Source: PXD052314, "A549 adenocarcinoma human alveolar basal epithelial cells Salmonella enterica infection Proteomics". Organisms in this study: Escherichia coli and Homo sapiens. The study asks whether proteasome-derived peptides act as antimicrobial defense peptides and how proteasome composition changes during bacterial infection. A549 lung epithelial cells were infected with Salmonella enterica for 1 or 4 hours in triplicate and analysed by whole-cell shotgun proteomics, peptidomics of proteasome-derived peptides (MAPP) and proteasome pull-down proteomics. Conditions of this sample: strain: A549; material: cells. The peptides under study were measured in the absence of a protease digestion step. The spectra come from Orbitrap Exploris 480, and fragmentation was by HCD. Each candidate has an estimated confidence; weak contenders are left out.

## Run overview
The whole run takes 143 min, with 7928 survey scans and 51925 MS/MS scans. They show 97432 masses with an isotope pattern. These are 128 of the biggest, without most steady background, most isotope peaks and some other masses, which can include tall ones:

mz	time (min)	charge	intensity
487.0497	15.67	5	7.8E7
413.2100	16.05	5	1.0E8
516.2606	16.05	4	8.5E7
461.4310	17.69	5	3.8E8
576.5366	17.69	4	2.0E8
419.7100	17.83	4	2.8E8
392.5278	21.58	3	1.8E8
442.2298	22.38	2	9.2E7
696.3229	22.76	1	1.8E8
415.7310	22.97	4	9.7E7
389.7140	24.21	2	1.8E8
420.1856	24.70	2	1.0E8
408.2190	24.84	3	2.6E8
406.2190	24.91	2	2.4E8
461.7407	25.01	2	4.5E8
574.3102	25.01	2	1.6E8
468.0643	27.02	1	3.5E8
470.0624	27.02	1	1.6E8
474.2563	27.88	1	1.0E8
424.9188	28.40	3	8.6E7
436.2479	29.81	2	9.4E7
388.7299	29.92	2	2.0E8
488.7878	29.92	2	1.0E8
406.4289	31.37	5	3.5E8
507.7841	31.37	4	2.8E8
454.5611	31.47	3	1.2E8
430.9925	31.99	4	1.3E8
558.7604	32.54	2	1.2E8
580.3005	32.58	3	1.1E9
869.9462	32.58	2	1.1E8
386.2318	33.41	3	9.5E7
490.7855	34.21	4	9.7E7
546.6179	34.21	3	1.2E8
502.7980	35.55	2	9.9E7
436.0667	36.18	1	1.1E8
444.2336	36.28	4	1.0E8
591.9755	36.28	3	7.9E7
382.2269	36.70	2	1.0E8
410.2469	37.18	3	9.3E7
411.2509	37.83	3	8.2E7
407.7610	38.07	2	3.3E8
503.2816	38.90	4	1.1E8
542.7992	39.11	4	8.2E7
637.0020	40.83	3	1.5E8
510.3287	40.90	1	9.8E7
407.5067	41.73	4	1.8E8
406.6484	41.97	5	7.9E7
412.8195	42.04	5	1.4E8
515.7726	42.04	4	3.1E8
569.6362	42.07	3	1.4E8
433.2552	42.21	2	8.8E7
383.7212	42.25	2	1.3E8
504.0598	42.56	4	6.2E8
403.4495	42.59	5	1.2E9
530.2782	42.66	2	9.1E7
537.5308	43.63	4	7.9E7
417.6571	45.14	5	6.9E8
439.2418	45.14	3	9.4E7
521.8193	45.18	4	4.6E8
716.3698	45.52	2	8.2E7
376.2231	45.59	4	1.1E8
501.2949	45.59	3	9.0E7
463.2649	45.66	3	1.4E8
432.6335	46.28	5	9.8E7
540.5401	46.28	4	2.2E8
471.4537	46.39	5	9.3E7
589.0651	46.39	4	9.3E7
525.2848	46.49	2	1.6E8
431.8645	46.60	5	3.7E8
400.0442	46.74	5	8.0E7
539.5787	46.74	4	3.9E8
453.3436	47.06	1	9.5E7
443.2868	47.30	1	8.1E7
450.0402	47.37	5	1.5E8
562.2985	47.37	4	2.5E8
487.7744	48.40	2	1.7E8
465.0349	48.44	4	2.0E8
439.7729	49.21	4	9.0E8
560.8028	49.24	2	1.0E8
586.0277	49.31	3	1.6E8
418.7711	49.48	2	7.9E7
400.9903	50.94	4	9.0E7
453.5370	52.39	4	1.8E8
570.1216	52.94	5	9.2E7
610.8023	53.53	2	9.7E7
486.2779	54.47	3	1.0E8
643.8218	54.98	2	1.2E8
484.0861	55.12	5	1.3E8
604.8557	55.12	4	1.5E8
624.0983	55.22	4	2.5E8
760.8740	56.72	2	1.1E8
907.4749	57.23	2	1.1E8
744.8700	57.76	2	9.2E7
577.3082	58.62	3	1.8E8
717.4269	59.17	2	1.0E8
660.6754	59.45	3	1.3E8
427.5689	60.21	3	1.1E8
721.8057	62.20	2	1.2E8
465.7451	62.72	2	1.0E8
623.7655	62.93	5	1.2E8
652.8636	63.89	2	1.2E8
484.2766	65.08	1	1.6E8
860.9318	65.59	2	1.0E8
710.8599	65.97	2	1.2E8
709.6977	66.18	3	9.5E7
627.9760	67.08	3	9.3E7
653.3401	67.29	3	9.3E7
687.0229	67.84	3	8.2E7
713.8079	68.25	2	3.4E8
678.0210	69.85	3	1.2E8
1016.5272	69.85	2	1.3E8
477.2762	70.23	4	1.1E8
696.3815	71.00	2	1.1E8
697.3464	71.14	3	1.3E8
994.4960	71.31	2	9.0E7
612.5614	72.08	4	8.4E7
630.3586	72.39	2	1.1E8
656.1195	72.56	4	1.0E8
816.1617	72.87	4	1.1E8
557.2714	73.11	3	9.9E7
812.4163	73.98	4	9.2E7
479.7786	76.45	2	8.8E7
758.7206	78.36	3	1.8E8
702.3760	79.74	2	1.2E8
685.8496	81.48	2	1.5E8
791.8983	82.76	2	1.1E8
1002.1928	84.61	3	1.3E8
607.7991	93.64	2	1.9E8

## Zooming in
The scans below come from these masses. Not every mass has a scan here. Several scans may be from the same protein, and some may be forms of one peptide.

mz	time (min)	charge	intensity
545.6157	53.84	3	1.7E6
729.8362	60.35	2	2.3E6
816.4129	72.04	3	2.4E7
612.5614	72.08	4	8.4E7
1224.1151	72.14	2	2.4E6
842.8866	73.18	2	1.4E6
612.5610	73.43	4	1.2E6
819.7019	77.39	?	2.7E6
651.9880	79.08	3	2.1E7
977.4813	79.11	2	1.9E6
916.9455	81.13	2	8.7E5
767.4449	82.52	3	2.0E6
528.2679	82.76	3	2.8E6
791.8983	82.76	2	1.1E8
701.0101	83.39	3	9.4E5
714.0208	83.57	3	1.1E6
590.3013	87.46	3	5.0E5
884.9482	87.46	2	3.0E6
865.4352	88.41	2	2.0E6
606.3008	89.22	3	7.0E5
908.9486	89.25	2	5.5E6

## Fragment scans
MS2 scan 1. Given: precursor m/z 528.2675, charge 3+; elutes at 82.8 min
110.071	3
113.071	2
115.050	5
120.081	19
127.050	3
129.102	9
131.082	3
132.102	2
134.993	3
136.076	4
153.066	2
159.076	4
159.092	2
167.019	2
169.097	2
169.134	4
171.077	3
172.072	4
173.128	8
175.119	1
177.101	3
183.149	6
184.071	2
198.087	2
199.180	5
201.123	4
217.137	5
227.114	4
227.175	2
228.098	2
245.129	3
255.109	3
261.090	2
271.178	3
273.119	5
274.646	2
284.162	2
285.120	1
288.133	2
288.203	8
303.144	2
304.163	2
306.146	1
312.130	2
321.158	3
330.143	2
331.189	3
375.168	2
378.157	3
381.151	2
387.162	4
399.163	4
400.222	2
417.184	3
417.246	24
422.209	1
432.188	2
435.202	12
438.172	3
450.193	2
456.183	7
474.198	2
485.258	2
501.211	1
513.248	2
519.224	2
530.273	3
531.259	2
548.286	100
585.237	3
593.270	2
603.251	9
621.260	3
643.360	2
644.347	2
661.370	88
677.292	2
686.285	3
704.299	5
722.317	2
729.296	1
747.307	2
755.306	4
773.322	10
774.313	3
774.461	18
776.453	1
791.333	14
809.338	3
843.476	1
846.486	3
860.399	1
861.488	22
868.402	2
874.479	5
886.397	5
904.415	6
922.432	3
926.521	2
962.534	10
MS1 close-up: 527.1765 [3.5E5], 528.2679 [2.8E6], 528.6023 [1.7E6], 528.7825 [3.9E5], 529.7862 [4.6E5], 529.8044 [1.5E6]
Plausible peptides:
- GGGTGSGFTSLLMERL | confident
Protein: Tubulin alpha-1B chain (TUBA1B, P68363) (or a close relative)
Assignments: b2 at 115.050, imm. F at 120.081, internal GT-CO at 131.082, y1 at 132.102, internal GT at 159.076, b3 at 172.072, internal SL-CO at 173.128, internal LL-CO at 199.180, internal SL at 201.123, internal LL at 227.175, b4-H2O at 255.109, internal ME at 261.090, y2-NH3 at 271.178, b4 at 273.119, y4^2 at 274.646, internal GFT-H2O at 288.133, y2 at 288.203, internal GFT at 306.146, b5-H2O at 312.130, b5 at 330.143, y5^2 at 331.189, b6-H2O at 399.163, y3-NH3 at 400.222, y3 at 417.246, b7-H2O at 456.183, b7 at 474.198, y4-H2O at 530.273, y4-NH3 at 531.259, y4 at 548.286, a8 at 593.270, b8-H2O at 603.251, b8 at 621.260, y5-H2O at 643.360, y5-NH3 at 644.347, y5 at 661.370, b9-H2O at 704.299, b9 at 722.317, y6 at 774.461, b10-H2O at 791.333, b10 at 809.338, y7-H2O at 843.476, y7 at 861.488, b11-H2O at 904.415, b11 at 922.432, y8 at 962.534

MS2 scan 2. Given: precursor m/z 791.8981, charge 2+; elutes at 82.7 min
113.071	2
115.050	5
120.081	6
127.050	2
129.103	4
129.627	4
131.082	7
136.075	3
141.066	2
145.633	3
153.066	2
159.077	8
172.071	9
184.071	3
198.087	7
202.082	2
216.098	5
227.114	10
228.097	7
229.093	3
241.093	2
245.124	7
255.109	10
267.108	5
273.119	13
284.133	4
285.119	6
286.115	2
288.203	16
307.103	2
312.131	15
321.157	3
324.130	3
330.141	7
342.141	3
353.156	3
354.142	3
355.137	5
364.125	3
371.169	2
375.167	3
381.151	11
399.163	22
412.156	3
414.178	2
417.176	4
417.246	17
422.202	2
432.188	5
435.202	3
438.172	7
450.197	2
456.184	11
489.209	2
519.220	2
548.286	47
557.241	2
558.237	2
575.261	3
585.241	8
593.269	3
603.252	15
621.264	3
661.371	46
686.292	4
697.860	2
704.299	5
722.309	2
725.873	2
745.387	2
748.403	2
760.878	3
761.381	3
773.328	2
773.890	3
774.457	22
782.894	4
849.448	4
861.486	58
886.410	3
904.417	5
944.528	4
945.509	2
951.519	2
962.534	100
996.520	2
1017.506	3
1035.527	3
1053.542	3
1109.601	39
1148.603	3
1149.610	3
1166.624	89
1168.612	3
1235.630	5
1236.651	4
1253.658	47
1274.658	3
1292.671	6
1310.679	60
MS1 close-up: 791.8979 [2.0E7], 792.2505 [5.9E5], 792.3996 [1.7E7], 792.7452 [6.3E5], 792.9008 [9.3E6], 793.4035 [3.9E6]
Same neutral mass as scan 1, at another charge and at about the same time. The peaks in common include scan 1's b9, y2, y3, y4, y5, y6, y7 and y8.
Plausible peptides:
- GGGTGSGFTSLLMERL | confident
Protein: Tubulin alpha-1B chain (TUBA1B, P68363) (or a close relative)
Assignments: b2 at 115.050, imm. F at 120.081, internal GT-CO at 131.082, internal GT-H2O at 141.066, internal GT at 159.077, b3 at 172.071, internal GSG-H2O at 184.071, internal GGT-H2O at 198.087, internal GSG at 202.082, internal GGT at 216.098, a4 at 245.124, b4-H2O at 255.109, b4 at 273.119, y2 at 288.203, b5-H2O at 312.131, b5 at 330.141, b6-H2O at 399.163, b6 at 417.176, y3 at 417.246, b7-H2O at 456.184, y4 at 548.286, a8 at 593.269, b8-H2O at 603.252, b8 at 621.264, y5 at 661.371, y13-NH3^2 at 697.860, b9-H2O at 704.299, b9 at 722.309, y14-H2O^2 at 725.873, y6 at 774.457, parent-H2O^2 at 782.894, y7 at 861.486, b11-H2O at 904.417, y8-H2O at 944.528, y8-NH3 at 945.509, y8 at 962.534, b12-H2O at 1017.506, y9 at 1109.601, y10-H2O at 1148.603, y10-H2O+i at 1149.610, y10 at 1166.624, y11 at 1253.658, y12-H2O at 1292.671, y12 at 1310.679

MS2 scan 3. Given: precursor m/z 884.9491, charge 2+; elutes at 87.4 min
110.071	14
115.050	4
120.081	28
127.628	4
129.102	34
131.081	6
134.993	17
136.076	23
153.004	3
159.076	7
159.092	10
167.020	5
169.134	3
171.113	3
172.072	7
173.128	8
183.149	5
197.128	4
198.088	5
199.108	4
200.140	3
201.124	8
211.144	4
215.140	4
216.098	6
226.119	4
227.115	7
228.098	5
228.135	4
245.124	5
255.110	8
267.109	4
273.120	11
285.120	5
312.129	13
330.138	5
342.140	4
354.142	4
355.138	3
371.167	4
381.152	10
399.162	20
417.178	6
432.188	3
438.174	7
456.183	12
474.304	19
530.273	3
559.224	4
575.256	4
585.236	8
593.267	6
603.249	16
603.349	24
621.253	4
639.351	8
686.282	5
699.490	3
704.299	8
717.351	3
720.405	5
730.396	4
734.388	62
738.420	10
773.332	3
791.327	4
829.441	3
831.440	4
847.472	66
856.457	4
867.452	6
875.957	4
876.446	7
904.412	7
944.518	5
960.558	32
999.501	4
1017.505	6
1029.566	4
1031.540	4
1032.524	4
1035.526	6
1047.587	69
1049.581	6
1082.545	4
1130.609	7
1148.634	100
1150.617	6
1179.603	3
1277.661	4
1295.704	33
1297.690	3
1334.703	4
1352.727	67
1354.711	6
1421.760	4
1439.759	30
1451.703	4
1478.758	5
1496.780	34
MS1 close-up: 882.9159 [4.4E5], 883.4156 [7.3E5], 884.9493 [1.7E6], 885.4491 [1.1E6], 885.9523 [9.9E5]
Compared with scan 2, this peptide measures about 186.10 Da heavier. Shared peaks include that scan's b2, b3, b4, b5 and b6. Shifted by that mass: that scan's y2 to 474.304 (y4 here), y3 to 603.349 (y5 here), y4 to 734.388 (y6 here), y5 to 847.472 (y7 here), y6 to 960.558 (y8 here).
Plausible peptides:
- GGGTGSGFTSLLMERLSV | confident
Protein: Tubulin alpha-1B chain (TUBA1B, P68363) (or a close relative)
Assignments: b2 at 115.050, imm. F at 120.081, internal GT-CO at 131.081, internal GT at 159.076, b3 at 172.072, internal SL-CO at 173.128, internal GGT-H2O at 198.088, internal SL at 201.124, internal GGT at 216.098, a4 at 245.124, b4-H2O at 255.110, b4 at 273.120, b5-H2O at 312.129, b5 at 330.138, b6-H2O at 399.162, b6 at 417.178, b7-H2O at 456.183, y4 at 474.304, internal LMER at 530.273, b8-H2O at 603.249, y5 at 603.349, y11-H2O^2 at 639.351, b9-H2O at 704.299, y6 at 734.388, b10-H2O at 791.327, y7 at 847.472, b11-H2O at 904.412, y8 at 960.558, b12-H2O at 1017.505, y9 at 1047.587, y10 at 1148.634, y11 at 1295.704, y12 at 1352.727, y13-H2O at 1421.760, y13 at 1439.759, b15 at 1451.703, y14-H2O at 1478.758, y14 at 1496.780

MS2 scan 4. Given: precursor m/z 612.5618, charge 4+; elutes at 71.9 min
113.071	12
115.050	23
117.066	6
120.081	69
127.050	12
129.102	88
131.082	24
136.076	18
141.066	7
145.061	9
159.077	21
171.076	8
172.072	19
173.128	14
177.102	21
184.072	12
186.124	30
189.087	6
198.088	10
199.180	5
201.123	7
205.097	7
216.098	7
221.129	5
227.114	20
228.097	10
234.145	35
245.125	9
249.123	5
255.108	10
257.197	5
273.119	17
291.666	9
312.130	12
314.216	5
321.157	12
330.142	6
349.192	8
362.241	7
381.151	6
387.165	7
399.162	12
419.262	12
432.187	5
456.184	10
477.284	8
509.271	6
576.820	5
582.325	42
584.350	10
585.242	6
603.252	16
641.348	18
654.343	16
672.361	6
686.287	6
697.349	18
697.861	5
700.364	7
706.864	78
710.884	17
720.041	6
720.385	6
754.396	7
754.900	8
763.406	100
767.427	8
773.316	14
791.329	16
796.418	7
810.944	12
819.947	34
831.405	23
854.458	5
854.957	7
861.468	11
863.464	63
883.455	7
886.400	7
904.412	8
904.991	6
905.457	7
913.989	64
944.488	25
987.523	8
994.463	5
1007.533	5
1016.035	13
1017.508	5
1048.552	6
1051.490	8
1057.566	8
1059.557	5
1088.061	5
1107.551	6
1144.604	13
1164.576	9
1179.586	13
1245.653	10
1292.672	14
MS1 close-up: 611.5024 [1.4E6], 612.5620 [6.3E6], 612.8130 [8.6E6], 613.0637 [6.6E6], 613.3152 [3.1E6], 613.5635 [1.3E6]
Compared with scan 3, this peptide measures about 678.33 Da heavier. The peaks in common include that scan's b2, b3, b4 and b5.
Plausible peptides:
- GGGTGSGFTSLLMERLSVDYGKKS | confident
Protein: Tubulin alpha-1B chain (TUBA1B, P68363) (or a close relative)
Assignments: b2 at 115.050, internal GS-CO at 117.066, imm. F at 120.081, internal GS-H2O at 127.050, internal GT-CO at 131.082, imm. Y at 136.076, internal GT-H2O at 141.066, internal GS at 145.061, internal GT at 159.077, internal TS-H2O at 171.076, b3 at 172.072, internal SL-CO at 173.128, internal GF-CO at 177.102, internal GK at 186.124, internal TS at 189.087, internal GGT-H2O at 198.088, internal SL at 201.123, internal GF at 205.097, internal GGT at 216.098, internal FT-CO at 221.129, y2 at 234.145, a4 at 245.125, internal FT at 249.123, b4-H2O at 255.108, internal KK at 257.197, b4 at 273.119, y5^2 at 291.666, b5-H2O at 312.130, internal GKK at 314.216, b5 at 330.142, y3 at 362.241, b6-H2O at 399.162, y4 at 419.262, b7-H2O at 456.184, internal YGKK at 477.284, y13^3 at 509.271, y10^2 at 576.820, y5 at 582.325, b8-H2O at 603.252, y11^2 at 641.348, y6 at 697.349, y12-H2O^2 at 697.861, y12^2 at 706.864, y13-H2O^2 at 754.396, y13-NH3^2 at 754.900, y13^2 at 763.406, b10-H2O at 791.329, y7 at 796.418, y14-H2O^2 at 810.944, y14^2 at 819.947, y15-H2O^2 at 854.458, y15-NH3^2 at 854.957, y15^2 at 863.464, y8 at 883.455, b11-H2O at 904.412, y16-H2O^2 at 904.991, y16^2 at 913.989, y17^2 at 987.523, y18^2 at 1016.035, b12-H2O at 1017.508, y19^2 at 1059.557, y20^2 at 1088.061, b22^2 at 1107.551

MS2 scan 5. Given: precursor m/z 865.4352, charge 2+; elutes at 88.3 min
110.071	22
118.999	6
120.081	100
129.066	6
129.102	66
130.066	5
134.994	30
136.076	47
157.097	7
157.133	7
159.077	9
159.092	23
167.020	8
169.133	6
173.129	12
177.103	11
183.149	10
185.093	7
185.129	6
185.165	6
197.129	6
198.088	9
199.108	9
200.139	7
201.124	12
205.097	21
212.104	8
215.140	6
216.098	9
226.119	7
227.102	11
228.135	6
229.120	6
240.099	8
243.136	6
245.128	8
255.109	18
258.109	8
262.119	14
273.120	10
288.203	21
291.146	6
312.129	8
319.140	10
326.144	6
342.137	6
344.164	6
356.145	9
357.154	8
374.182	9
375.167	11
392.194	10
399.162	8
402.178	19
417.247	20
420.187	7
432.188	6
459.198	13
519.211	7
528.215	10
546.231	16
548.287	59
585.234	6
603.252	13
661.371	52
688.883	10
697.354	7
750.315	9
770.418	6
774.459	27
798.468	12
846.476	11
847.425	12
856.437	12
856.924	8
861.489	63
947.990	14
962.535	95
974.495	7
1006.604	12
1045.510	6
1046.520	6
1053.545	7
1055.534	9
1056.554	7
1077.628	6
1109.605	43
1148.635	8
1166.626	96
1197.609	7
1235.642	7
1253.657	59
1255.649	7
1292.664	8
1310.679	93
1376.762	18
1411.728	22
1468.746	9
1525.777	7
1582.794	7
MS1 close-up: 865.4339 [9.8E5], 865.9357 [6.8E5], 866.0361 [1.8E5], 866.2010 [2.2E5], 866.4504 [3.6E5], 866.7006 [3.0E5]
Relative to scan 2, this peptide measures about 147.07 Da heavier. Shared peaks include that scan's y5, y6, y7, y8, y9, y10, y11 and y12. Shifted by that mass: scan 2's b2 to 262.119 (b3 here), b3 to 319.140 (b4 here), b4 to 420.187 (b5 here).
Plausible peptides:
- FGGGTGSGFTSLLMERL | confident
Protein: Tubulin alpha-1B chain (TUBA1B, P68363) (or a close relative)
Assignments: imm. F at 120.081, internal GT at 159.077, internal SL-CO at 173.129, a2 at 177.103, internal GGT-H2O at 198.088, internal SL at 201.124, b2 at 205.097, internal GGT at 216.098, b3 at 262.119, internal GGGT at 273.120, y2 at 288.203, a4 at 291.146, b4 at 319.140, a5 at 392.194, b5-H2O at 402.178, y3 at 417.247, b5 at 420.187, b6-H2O at 459.198, b7-H2O at 546.231, y4 at 548.287, b8-H2O at 603.252, y5 at 661.371, b9-H2O at 750.315, y6 at 774.459, parent-H2O^2 at 856.437, parent-NH3^2 at 856.924, y7 at 861.489, y8 at 962.535, y9 at 1109.605, y10 at 1166.626, y11-H2O at 1235.642, y11 at 1253.657, y12-H2O at 1292.664, y12 at 1310.679, y13 at 1411.728, y14 at 1468.746, y15 at 1525.777, y16 at 1582.794

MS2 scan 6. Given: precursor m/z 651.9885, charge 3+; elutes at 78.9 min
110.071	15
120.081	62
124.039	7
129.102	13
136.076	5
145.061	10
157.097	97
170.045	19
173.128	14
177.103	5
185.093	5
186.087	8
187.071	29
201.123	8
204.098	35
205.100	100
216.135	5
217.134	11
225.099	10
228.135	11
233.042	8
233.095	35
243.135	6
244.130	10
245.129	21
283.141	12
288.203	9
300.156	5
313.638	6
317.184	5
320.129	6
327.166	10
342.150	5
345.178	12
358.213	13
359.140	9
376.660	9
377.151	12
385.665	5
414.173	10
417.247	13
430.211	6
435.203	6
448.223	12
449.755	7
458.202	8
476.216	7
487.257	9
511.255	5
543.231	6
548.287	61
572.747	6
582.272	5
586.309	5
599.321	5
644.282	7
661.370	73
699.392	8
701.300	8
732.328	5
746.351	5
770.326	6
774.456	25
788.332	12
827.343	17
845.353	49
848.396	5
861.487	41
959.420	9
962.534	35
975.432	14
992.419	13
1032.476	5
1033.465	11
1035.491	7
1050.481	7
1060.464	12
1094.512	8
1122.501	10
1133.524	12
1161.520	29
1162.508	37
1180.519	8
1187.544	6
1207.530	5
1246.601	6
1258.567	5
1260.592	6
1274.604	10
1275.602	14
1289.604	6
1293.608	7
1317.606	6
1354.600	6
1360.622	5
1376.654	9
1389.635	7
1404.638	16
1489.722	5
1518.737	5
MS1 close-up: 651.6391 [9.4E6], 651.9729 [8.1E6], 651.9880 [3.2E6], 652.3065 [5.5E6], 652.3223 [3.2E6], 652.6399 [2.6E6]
Compared with scan 5, this peptide measures about 224.09 Da heavier. Shared peaks include scan 5's y2, y3, y4, y5, y6, y7 and y8. Moved by the same mass: that scan's b4 to 543.231 (b6 here), b5 to 644.282 (b7 here).
Plausible peptides:
- HSFGGGTGSGFTSLLMERL | confident
Protein: Tubulin alpha-1B chain (TUBA1B, P68363) (or a close relative)
Assignments: imm. H at 110.071, imm. F at 120.081, b2 at 225.099, y2 at 288.203, b7-H2O^2 at 313.638, b8-H2O^2 at 342.150, b9-H2O^2 at 385.665, b10-H2O^2 at 414.173, y3 at 417.247, internal LLME at 487.257, b6 at 543.231, y4 at 548.287, b7 at 644.282, y5 at 661.370, b8 at 701.300, b9-H2O at 770.326, y6 at 774.456, b9 at 788.332, b10-H2O at 827.343, b10 at 845.353, y7 at 861.487, y8 at 962.534, b11 at 992.419

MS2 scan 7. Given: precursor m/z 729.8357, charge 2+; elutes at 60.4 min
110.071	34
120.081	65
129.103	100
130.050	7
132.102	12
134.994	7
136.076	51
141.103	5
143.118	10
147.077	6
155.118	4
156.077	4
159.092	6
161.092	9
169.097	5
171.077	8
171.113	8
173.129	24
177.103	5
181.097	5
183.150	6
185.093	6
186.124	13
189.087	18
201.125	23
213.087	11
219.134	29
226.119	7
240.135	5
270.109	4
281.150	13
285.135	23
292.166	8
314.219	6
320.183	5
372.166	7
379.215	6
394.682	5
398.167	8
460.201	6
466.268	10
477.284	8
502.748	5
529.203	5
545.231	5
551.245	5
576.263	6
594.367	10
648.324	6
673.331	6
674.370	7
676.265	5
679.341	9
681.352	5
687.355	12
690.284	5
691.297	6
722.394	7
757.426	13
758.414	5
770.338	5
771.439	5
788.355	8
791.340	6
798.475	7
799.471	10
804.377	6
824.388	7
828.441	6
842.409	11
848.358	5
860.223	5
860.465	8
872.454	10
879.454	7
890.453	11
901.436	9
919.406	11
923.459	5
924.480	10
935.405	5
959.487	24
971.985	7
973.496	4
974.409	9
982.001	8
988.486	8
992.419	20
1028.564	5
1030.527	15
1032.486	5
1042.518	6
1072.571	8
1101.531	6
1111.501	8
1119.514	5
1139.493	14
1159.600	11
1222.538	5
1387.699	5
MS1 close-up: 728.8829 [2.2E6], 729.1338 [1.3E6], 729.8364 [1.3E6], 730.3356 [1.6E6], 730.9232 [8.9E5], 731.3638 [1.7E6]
Plausible peptides:
- FHSFGGGTGSGFTSL | confident
Protein: Tubulin alpha-1B chain (TUBA1B, P68363) (or a close relative)
Assignments: imm. H at 110.071, imm. F at 120.081, y1 at 132.102, y2-H2O at 201.125, y2 at 219.134, b2 at 285.135, y3 at 320.183, b3 at 372.166, b5 at 576.263, b8 at 791.340, b9 at 848.358, b10 at 935.405, b11-H2O at 974.409, b11 at 992.419, a12 at 1111.501, b12 at 1139.493, b13-H2O at 1222.538

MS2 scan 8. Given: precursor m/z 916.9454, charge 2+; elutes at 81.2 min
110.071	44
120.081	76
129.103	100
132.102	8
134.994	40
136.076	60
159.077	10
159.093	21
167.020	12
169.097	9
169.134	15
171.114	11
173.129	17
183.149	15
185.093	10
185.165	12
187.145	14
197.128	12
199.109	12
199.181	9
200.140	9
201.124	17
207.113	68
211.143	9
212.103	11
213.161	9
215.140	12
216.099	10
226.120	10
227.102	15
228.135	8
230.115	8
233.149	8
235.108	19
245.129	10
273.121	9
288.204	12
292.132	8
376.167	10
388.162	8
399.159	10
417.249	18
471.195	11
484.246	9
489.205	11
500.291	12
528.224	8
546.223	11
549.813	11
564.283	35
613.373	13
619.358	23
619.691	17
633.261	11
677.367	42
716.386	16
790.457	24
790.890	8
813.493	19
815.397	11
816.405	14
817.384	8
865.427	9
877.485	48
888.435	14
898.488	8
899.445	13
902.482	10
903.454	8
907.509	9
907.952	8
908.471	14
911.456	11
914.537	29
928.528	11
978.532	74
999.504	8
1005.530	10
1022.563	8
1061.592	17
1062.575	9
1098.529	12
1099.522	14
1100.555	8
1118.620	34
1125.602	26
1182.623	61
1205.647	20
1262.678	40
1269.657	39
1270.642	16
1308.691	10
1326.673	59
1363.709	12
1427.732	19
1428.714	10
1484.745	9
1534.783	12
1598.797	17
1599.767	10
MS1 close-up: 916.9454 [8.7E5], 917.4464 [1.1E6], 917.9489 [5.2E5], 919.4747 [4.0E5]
Against scan 5, the neutral mass is about 103.02 Da heavier. Shared peaks include that scan's y2 and y3. Shifted by that mass: that scan's y6 to 877.485 (y7 here), y10 to 1269.657 (y11 here).
Plausible peptides:
- SFGGGTGSGFTSLLM[Oxidation]ERL | confident
Protein: Tubulin alpha-1B chain (TUBA1B, P68363) (or a close relative)
Assignments: imm. F at 120.081, y1 at 132.102, a2 at 207.113, internal GGT at 216.099, b2 at 235.108, internal GGGT at 273.121, y2 at 288.204, b3 at 292.132, b5-H2O at 388.162, y3 at 417.249, y4 at 564.283, y5-CH4SO at 613.373, b8-H2O at 633.261, y5 at 677.367, y6 at 790.457, y16-H2O^2 at 790.890, y7 at 877.485, parent-H2O^2 at 907.952, y8-CH4SO at 914.537, y8 at 978.532, y10-CH4SO at 1118.620, y9 at 1125.602, y10 at 1182.623, y12-CH4SO at 1262.678, y11 at 1269.657, y12 at 1326.673, y13 at 1427.732, y14 at 1484.745, y16-CH4SO at 1534.783, y16 at 1598.797

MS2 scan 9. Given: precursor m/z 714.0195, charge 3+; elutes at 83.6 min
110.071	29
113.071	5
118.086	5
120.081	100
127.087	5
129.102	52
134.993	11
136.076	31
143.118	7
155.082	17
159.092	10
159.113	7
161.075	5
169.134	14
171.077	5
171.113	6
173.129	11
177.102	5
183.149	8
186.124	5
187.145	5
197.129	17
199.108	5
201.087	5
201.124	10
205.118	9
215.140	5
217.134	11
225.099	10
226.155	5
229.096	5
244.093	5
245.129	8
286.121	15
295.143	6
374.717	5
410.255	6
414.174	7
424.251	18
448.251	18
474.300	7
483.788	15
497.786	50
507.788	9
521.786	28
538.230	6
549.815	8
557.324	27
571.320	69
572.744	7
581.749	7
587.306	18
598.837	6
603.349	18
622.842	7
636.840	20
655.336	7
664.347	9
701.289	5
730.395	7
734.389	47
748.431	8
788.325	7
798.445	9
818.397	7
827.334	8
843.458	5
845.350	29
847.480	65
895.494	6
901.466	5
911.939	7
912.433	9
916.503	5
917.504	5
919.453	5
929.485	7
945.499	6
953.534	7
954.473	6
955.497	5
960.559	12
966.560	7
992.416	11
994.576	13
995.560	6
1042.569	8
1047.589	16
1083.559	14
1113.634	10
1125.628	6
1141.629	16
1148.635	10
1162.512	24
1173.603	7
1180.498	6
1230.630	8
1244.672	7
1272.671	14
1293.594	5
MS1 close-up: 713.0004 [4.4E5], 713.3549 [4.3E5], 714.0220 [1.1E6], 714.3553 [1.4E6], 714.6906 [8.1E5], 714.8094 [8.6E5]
Against scan 6, this peptide measures about 186.09 Da heavier. The peaks in common include that scan's b2, b8, b9, b10 and b11. Shifted by that mass: that scan's y2 to 474.300 (y4 here), y3 to 603.349 (y5 here), y4 to 734.389 (y6 here), y5 to 847.480 (y7 here), y6 to 960.559 (y8 here).
Plausible peptides:
- HSFGGGTGSGFTSLLMERLSV | confident
Protein: Tubulin alpha-1B chain (TUBA1B, P68363) (or a close relative)
Assignments: imm. H at 110.071, y1 at 118.086, imm. F at 120.081, y2 at 205.118, b2 at 225.099, b10-H2O^2 at 414.174, y4 at 474.300, b12-H2O^2 at 538.230, b13-H2O^2 at 581.749, y5 at 603.349, b8 at 701.289, y6 at 734.389, b9 at 788.325, b10-H2O at 827.334, b10 at 845.350, y7 at 847.480, b18^2 at 911.939, b18^2+i at 912.433, y8 at 960.559, b11 at 992.416, y9 at 1047.589, y10 at 1148.635, b13-H2O at 1162.512, b13 at 1180.498, b14 at 1293.594

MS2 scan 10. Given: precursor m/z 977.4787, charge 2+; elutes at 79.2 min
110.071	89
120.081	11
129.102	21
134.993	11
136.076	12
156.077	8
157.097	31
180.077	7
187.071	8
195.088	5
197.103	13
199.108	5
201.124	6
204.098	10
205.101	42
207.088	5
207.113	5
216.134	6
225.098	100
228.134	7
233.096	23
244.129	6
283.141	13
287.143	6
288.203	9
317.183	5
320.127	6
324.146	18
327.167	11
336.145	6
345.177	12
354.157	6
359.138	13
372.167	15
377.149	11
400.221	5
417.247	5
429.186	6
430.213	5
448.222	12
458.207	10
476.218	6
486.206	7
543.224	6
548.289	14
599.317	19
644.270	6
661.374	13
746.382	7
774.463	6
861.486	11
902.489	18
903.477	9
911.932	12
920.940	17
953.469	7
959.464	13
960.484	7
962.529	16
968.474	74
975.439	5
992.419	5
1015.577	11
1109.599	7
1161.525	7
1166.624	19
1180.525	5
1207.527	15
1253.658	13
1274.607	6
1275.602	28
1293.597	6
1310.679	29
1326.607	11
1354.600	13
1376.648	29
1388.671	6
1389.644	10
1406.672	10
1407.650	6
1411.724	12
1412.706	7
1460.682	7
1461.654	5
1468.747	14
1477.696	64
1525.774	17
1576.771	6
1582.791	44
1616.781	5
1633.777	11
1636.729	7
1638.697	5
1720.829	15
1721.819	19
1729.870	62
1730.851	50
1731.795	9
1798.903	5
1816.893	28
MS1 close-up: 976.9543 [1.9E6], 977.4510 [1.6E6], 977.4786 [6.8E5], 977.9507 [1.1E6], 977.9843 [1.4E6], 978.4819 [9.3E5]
The same neutral mass as scan 6, at another charge and at about the same time. The peaks in common include that scan's b11, y2, y3, y4, y5, y6, y7 and y8.
Plausible peptides:
- HSFGGGTGSGFTSLLMERL | confident
Protein: Tubulin alpha-1B chain (TUBA1B, P68363) (or a close relative)
Assignments: imm. H at 110.071, imm. F at 120.081, a2 at 197.103, internal SL at 201.124, b2-H2O at 207.088, b2 at 225.098, y2 at 288.203, b3-H2O at 354.157, b3 at 372.167, y3-NH3 at 400.221, y3 at 417.247, b4 at 429.186, b5 at 486.206, b6 at 543.224, y4 at 548.289, b7 at 644.270, y5 at 661.374, y6 at 774.463, y7 at 861.486, b18^2 at 911.932, y8 at 962.529, parent-H2O^2 at 968.474, b11 at 992.419, y9 at 1109.599, y10 at 1166.624, y11 at 1253.658, b14 at 1293.597, y12 at 1310.679, b15-H2O at 1388.671, b15 at 1406.672, y13 at 1411.724, y14 at 1468.747, y15 at 1525.774, y16 at 1582.791, y17 at 1729.870, y18-H2O at 1798.903, y18 at 1816.893

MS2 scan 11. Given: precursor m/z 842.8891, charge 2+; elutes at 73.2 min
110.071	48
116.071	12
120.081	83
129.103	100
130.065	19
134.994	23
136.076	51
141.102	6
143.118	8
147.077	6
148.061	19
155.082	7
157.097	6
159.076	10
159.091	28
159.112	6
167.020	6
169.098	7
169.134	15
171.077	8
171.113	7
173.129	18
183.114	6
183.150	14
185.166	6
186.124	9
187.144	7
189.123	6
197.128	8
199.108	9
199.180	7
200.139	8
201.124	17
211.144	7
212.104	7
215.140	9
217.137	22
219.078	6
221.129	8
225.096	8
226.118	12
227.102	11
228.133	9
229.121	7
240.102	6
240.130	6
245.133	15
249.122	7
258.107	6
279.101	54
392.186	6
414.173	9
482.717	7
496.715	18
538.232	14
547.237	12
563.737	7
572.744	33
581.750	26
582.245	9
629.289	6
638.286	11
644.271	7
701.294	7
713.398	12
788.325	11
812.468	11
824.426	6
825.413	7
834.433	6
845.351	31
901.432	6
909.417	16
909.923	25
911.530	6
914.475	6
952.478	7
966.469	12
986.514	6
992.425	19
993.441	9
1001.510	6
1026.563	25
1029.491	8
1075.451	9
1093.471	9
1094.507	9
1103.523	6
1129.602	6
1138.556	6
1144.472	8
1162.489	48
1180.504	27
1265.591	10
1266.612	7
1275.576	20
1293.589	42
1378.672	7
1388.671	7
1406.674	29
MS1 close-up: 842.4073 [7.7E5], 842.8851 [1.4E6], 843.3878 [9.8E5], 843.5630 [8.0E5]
Against scan 10, the neutral mass is about 269.18 Da lighter. Shared peaks include that scan's b2, b7, b11, b14 and b15. Moved by the same mass: scan 10's y4 to 279.101 (y2 here), y5 to 392.186 (y3 here).
Plausible peptides:
- HSFGGGTGSGFTSLLME | confident
Protein: Tubulin alpha-1B chain (TUBA1B, P68363) (or a close relative)
Assignments: imm. H at 110.071, imm. F at 120.081, y1 at 148.061, internal GT at 159.076, internal SL-CO at 173.129, internal SL-H2O at 183.114, internal SL at 201.124, internal LM-CO at 217.137, internal FT-CO at 221.129, b2 at 225.096, internal LM at 245.133, internal FT at 249.122, y2 at 279.101, y3 at 392.186, b10-H2O^2 at 414.173, b11^2 at 496.715, b12-H2O^2 at 538.232, b12^2 at 547.237, b13-H2O^2 at 581.750, b14-H2O^2 at 638.286, b7 at 644.271, b8 at 701.294, b9 at 788.325, b10 at 845.351, y9-H2O at 966.469, b11 at 992.425, b12-H2O at 1075.451, b12 at 1093.471, b13-H2O at 1162.489, b13 at 1180.504, a14 at 1265.591, b14-H2O at 1275.576, b14 at 1293.589, a15 at 1378.672, b15-H2O at 1388.671, b15 at 1406.674

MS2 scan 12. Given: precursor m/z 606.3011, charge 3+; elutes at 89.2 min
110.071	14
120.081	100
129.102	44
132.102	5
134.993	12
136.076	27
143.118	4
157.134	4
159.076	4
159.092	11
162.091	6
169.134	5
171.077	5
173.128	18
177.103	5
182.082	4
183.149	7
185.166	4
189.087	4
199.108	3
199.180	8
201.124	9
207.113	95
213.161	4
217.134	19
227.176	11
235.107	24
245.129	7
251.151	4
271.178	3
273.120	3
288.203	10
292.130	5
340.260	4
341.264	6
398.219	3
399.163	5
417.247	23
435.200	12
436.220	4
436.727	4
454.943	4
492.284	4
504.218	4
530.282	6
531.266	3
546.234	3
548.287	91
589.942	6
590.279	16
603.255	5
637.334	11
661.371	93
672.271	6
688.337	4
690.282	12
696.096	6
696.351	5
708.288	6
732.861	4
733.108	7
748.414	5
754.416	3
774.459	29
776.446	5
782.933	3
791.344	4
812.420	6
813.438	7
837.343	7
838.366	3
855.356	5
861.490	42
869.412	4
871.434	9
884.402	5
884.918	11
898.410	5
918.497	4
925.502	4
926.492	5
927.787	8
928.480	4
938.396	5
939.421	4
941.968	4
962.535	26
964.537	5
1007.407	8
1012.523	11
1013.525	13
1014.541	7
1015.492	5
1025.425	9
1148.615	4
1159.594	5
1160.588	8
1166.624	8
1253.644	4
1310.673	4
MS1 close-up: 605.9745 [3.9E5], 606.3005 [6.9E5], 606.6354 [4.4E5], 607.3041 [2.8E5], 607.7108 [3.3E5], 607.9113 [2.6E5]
Relative to scan 8, this peptide measures about 15.99 Da lighter. Recurring here: that scan's b2, b3, y1, y2 and y3. Moved by the same mass: that scan's y4 to 548.287, y5 to 661.371, y6 to 774.459, y7 to 861.490, y8 to 962.535.
Plausible peptides:
- SFGGGTGSGFTSLLMERL | confident
Protein: Tubulin alpha-1B chain (TUBA1B, P68363) (or a close relative)
Assignments: imm. F at 120.081, y1 at 132.102, internal GT at 159.076, internal TS-H2O at 171.077, internal SL-CO at 173.128, internal TS at 189.087, internal LL-CO at 199.180, internal SL at 201.124, a2 at 207.113, internal LL at 227.176, b2 at 235.107, y2-NH3 at 271.178, internal GGGT at 273.120, y2 at 288.203, b3 at 292.130, y3 at 417.247, y4-H2O at 530.282, y4-NH3 at 531.266, b7-H2O at 546.234, y4 at 548.287, y5 at 661.371, b9-H2O at 690.282, b9 at 708.288, y6 at 774.459, b10-H2O at 837.343, b10 at 855.356, y7 at 861.490, b11-H2O at 938.396, y8 at 962.535, b12-H2O at 1025.425, y10-H2O at 1148.615, y10 at 1166.624, y11 at 1253.644, y12 at 1310.673

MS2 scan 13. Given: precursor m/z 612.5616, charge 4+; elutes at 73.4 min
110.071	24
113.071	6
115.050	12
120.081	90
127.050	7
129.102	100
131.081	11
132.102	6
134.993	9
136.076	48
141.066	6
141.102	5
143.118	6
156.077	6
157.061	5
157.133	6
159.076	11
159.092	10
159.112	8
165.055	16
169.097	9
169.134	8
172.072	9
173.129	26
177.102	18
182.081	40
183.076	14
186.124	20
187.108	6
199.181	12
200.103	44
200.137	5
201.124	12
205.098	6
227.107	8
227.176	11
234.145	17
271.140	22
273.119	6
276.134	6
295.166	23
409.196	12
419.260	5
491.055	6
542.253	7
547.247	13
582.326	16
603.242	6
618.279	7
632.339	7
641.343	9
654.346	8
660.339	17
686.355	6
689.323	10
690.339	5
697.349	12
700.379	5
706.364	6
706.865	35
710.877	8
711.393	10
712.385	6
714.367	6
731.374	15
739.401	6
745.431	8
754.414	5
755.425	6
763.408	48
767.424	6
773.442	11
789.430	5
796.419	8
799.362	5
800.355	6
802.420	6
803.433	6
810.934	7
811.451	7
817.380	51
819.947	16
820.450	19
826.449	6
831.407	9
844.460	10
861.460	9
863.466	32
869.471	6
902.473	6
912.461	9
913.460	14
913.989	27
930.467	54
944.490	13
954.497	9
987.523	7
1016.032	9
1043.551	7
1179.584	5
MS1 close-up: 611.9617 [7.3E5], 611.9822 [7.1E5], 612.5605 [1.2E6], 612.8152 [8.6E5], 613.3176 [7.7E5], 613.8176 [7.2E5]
The same precursor as scan 4. The peaks in common include that scan's y11^2, y12^2, y13^2, y14^2, y15^2, y16^2, y17^2 and y18^2.
Plausible peptides:
- GGGTGSGFTSLLMERLSVDYGKKS | confident
Protein: Tubulin alpha-1B chain (TUBA1B, P68363) (or a close relative)
Assignments: b2 at 115.050, imm. F at 120.081, imm. Y at 136.076, b3 at 172.072, y2 at 234.145, b4 at 273.119, y4 at 419.260, y5 at 582.326, y11-H2O^2 at 632.339, y11^2 at 641.343, y6 at 697.349, y12^2 at 706.865, y13^2 at 763.408, y7 at 796.419, y14^2 at 819.947, y14^2+i at 820.450, y15^2 at 863.466, y16^2 at 913.989, y17^2 at 987.523, y18^2 at 1016.032

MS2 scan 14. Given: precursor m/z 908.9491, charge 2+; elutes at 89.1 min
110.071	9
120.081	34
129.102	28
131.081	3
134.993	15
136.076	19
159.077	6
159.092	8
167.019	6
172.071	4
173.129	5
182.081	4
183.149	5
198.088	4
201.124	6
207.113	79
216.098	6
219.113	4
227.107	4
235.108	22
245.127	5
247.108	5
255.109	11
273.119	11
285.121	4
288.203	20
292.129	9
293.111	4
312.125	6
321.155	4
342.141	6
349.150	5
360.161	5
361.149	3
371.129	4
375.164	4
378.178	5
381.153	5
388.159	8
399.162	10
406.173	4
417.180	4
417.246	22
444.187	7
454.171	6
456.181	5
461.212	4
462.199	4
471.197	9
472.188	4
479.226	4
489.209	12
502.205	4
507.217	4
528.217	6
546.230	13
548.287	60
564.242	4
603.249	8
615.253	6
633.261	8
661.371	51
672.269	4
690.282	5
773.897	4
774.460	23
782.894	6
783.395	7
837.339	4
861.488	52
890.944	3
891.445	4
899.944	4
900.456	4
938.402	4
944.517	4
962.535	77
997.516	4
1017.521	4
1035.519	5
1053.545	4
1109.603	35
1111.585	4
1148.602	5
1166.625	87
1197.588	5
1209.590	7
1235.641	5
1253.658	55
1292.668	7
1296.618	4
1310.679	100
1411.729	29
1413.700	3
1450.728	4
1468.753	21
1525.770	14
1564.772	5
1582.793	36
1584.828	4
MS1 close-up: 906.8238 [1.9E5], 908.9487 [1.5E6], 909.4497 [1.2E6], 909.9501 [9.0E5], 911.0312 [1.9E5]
Same neutral mass as scan 12, in a different charge state and at about the same time. The peaks in common include scan 12's y4, y5, y6, y7, y8, y10, y11 and y12.
Plausible peptides:
- SFGGGTGSGFTSLLMERL | confident
Protein: Tubulin alpha-1B chain (TUBA1B, P68363) (or a close relative)
Assignments: imm. F at 120.081, internal GT-CO at 131.081, internal GT at 159.077, internal GGG at 172.071, internal SL-CO at 173.129, internal GGT-H2O at 198.088, internal SL at 201.124, a2 at 207.113, internal GGT at 216.098, b2 at 235.108, internal GGGT at 273.119, y2 at 288.203, b3 at 292.129, a4 at 321.155, b4 at 349.150, a5 at 378.178, b5-H2O at 388.159, b5 at 406.173, y3 at 417.246, a6 at 479.226, b6-H2O at 489.209, b6 at 507.217, b7-H2O at 546.230, y4 at 548.287, b7 at 564.242, b8-H2O at 633.261, y5 at 661.371, b9-H2O at 690.282, y6 at 774.460, y16-H2O^2 at 782.894, y16-H2O^2+i at 783.395, y7 at 861.488, parent-H2O^2 at 899.944, b11-H2O at 938.402, y8-H2O at 944.517, y8 at 962.535, y9 at 1109.603, y10 at 1166.625, y11-H2O at 1235.641, y11 at 1253.658, y12-H2O at 1292.668, y12 at 1310.679, y13 at 1411.729, y14-H2O at 1450.728, y14 at 1468.753, y15 at 1525.770, y16-H2O at 1564.772, y16 at 1582.793

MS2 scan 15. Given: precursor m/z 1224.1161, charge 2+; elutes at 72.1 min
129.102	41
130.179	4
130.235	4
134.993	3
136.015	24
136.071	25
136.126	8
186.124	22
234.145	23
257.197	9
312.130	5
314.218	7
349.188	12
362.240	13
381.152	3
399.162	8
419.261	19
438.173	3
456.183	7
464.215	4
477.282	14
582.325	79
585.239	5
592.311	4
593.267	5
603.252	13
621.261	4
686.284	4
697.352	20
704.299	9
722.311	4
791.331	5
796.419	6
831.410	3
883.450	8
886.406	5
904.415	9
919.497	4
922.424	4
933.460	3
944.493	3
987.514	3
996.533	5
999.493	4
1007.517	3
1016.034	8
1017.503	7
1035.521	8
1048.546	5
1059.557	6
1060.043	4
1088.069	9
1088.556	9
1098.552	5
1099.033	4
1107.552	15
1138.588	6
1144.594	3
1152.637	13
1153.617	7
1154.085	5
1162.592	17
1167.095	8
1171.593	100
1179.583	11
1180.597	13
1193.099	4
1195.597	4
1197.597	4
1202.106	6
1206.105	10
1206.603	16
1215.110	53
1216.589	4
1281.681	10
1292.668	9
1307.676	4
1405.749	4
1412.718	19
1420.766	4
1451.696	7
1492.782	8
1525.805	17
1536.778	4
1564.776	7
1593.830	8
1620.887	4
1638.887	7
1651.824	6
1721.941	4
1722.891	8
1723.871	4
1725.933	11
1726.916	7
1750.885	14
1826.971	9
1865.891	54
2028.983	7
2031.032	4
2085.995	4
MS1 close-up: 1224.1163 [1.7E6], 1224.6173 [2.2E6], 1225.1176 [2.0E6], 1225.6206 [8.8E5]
The same neutral mass as scan 13, in a different charge state. Shared peaks include that scan's y2, y4, y5, y6, y7, y17^2 and y18^2.
Plausible peptides:
- GGGTGSGFTSLLMERLSVDYGKKS | confident
Protein: Tubulin alpha-1B chain (TUBA1B, P68363) (or a close relative)
Assignments: internal GK at 186.124, y2 at 234.145, internal KK at 257.197, b5-H2O at 312.130, internal GKK at 314.218, internal YGK at 349.188, y3 at 362.240, b6-H2O at 399.162, y4 at 419.261, b7-H2O at 456.183, internal DYGK at 464.215, internal YGKK at 477.282, y5 at 582.325, a8 at 593.267, b8-H2O at 603.252, b8 at 621.261, y6 at 697.352, b9-H2O at 704.299, b9 at 722.311, b10-H2O at 791.331, y7 at 796.419, y8 at 883.450, b11-H2O at 904.415, b11 at 922.424, b19^2 at 933.460, y17^2 at 987.514, y9 at 996.533, y18-NH3^2 at 1007.517, y18^2 at 1016.034, b12-H2O at 1017.503, b12 at 1035.521, y19^2 at 1059.557, y20^2 at 1088.069, b22-H2O^2 at 1098.552, b22-NH3^2 at 1099.033, b22^2 at 1107.552, y21^2 at 1138.588, y10 at 1152.637, b23-H2O^2 at 1162.592, y22^2 at 1167.095, b23^2 at 1171.593, y23^2 at 1195.597, parent-H2O^2 at 1215.110, y11 at 1281.681, y12 at 1412.718, b15 at 1451.696, y13 at 1525.805, a16 at 1536.778, b16 at 1564.776, y14-H2O at 1620.887, y14 at 1638.887, b17 at 1651.824, a18 at 1722.891, y15 at 1725.933, b18 at 1750.885, y16 at 1826.971, b19 at 1865.891, b20 at 2028.983, y18 at 2031.032, b21 at 2085.995

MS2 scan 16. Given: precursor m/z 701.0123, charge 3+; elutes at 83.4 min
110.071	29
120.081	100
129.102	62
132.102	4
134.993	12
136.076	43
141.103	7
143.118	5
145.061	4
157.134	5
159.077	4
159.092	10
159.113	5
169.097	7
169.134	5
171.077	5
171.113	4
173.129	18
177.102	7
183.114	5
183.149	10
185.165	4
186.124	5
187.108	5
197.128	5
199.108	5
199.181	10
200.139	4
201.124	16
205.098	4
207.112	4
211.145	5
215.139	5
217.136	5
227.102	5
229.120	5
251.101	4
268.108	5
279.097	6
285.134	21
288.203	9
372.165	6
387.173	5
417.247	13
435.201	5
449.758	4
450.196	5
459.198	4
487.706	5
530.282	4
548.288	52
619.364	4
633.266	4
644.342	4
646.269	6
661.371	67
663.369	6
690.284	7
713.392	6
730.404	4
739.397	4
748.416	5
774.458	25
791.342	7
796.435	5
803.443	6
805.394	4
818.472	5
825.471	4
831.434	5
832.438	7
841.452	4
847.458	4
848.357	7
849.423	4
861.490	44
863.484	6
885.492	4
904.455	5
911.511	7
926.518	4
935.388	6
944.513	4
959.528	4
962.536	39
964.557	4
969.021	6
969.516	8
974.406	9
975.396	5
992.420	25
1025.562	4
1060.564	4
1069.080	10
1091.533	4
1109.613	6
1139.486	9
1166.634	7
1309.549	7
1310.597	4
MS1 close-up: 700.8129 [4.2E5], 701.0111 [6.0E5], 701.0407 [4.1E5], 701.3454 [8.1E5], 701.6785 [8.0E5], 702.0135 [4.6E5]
Compared with scan 6, the neutral mass is about 147.07 Da heavier. Recurring here: scan 6's y2, y3, y4, y5, y6, y7 and y8. Shifted by that mass: scan 6's b2 to 372.165 (b3 here), b7 to 791.342 (b8 here), b8 to 848.357 (b9 here), b9 to 935.388 (b10 here), b10 to 992.420 (b11 here).
Plausible peptides:
- FHSFGGGTGSGFTSLLMERL | confident
Protein: Tubulin alpha-1B chain (TUBA1B, P68363) (or a close relative)
Assignments: imm. H at 110.071, imm. F at 120.081, y1 at 132.102, internal GS at 145.061, internal GT at 159.077, internal SL-CO at 173.129, internal FG-CO at 177.102, internal SL-H2O at 183.114, internal SL at 201.124, internal FG at 205.098, b2 at 285.134, y2 at 288.203, b3 at 372.165, b8-H2O^2 at 387.173, y3 at 417.247, b10-H2O^2 at 459.198, b11-H2O^2 at 487.706, y4-H2O at 530.282, y4 at 548.288, b6 at 633.266, y5-NH3 at 644.342, y5 at 661.371, y6 at 774.458, b8 at 791.342, b9 at 848.357, y7 at 861.490, b10 at 935.388, y8-H2O at 944.513, y8 at 962.536, b11-H2O at 974.406, b11 at 992.420, y9 at 1109.613, b12 at 1139.486, y10 at 1166.634, b14-H2O at 1309.549

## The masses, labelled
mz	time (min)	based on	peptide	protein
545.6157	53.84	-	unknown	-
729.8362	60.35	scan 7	FHSFGGGTGSGFTSL	TUBA1B (or a close relative)
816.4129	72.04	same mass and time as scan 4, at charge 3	GGGTGSGFTSLLMERLSVDYGKKS	TUBA1B (or a close relative)
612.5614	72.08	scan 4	GGGTGSGFTSLLMERLSVDYGKKS	TUBA1B (or a close relative)
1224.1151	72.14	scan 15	GGGTGSGFTSLLMERLSVDYGKKS	TUBA1B (or a close relative)
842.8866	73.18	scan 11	HSFGGGTGSGFTSLLME	TUBA1B (or a close relative)
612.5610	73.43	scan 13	GGGTGSGFTSLLMERLSVDYGKKS	TUBA1B (or a close relative)
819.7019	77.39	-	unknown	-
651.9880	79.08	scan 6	HSFGGGTGSGFTSLLMERL	TUBA1B (or a close relative)
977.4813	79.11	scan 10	HSFGGGTGSGFTSLLMERL	TUBA1B (or a close relative)
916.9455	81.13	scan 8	SFGGGTGSGFTSLLM[Oxidation]ERL	TUBA1B (or a close relative)
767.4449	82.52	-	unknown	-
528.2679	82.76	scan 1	GGGTGSGFTSLLMERL	TUBA1B (or a close relative)
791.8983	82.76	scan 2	GGGTGSGFTSLLMERL	TUBA1B (or a close relative)
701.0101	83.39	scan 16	FHSFGGGTGSGFTSLLMERL	TUBA1B (or a close relative)
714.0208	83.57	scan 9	HSFGGGTGSGFTSLLMERLSV	TUBA1B (or a close relative)
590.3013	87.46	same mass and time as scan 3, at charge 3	GGGTGSGFTSLLMERLSV	TUBA1B (or a close relative)
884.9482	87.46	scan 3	GGGTGSGFTSLLMERLSV	TUBA1B (or a close relative)
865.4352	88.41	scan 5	FGGGTGSGFTSLLMERL	TUBA1B (or a close relative)
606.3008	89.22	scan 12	SFGGGTGSGFTSLLMERL	TUBA1B (or a close relative)
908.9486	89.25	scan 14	SFGGGTGSGFTSLLMERL	TUBA1B (or a close relative)

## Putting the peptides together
- Scans 1, 2, 3, 4, 5, 6, 7, 8, 9, 10, 11, 12, 13, 14, 15 and 16: 10 peptides of Tubulin alpha-1B chain (TUBA1B, P68363). These scans cover residues 138-165 of its 451 residues. Each could also come from a close relative.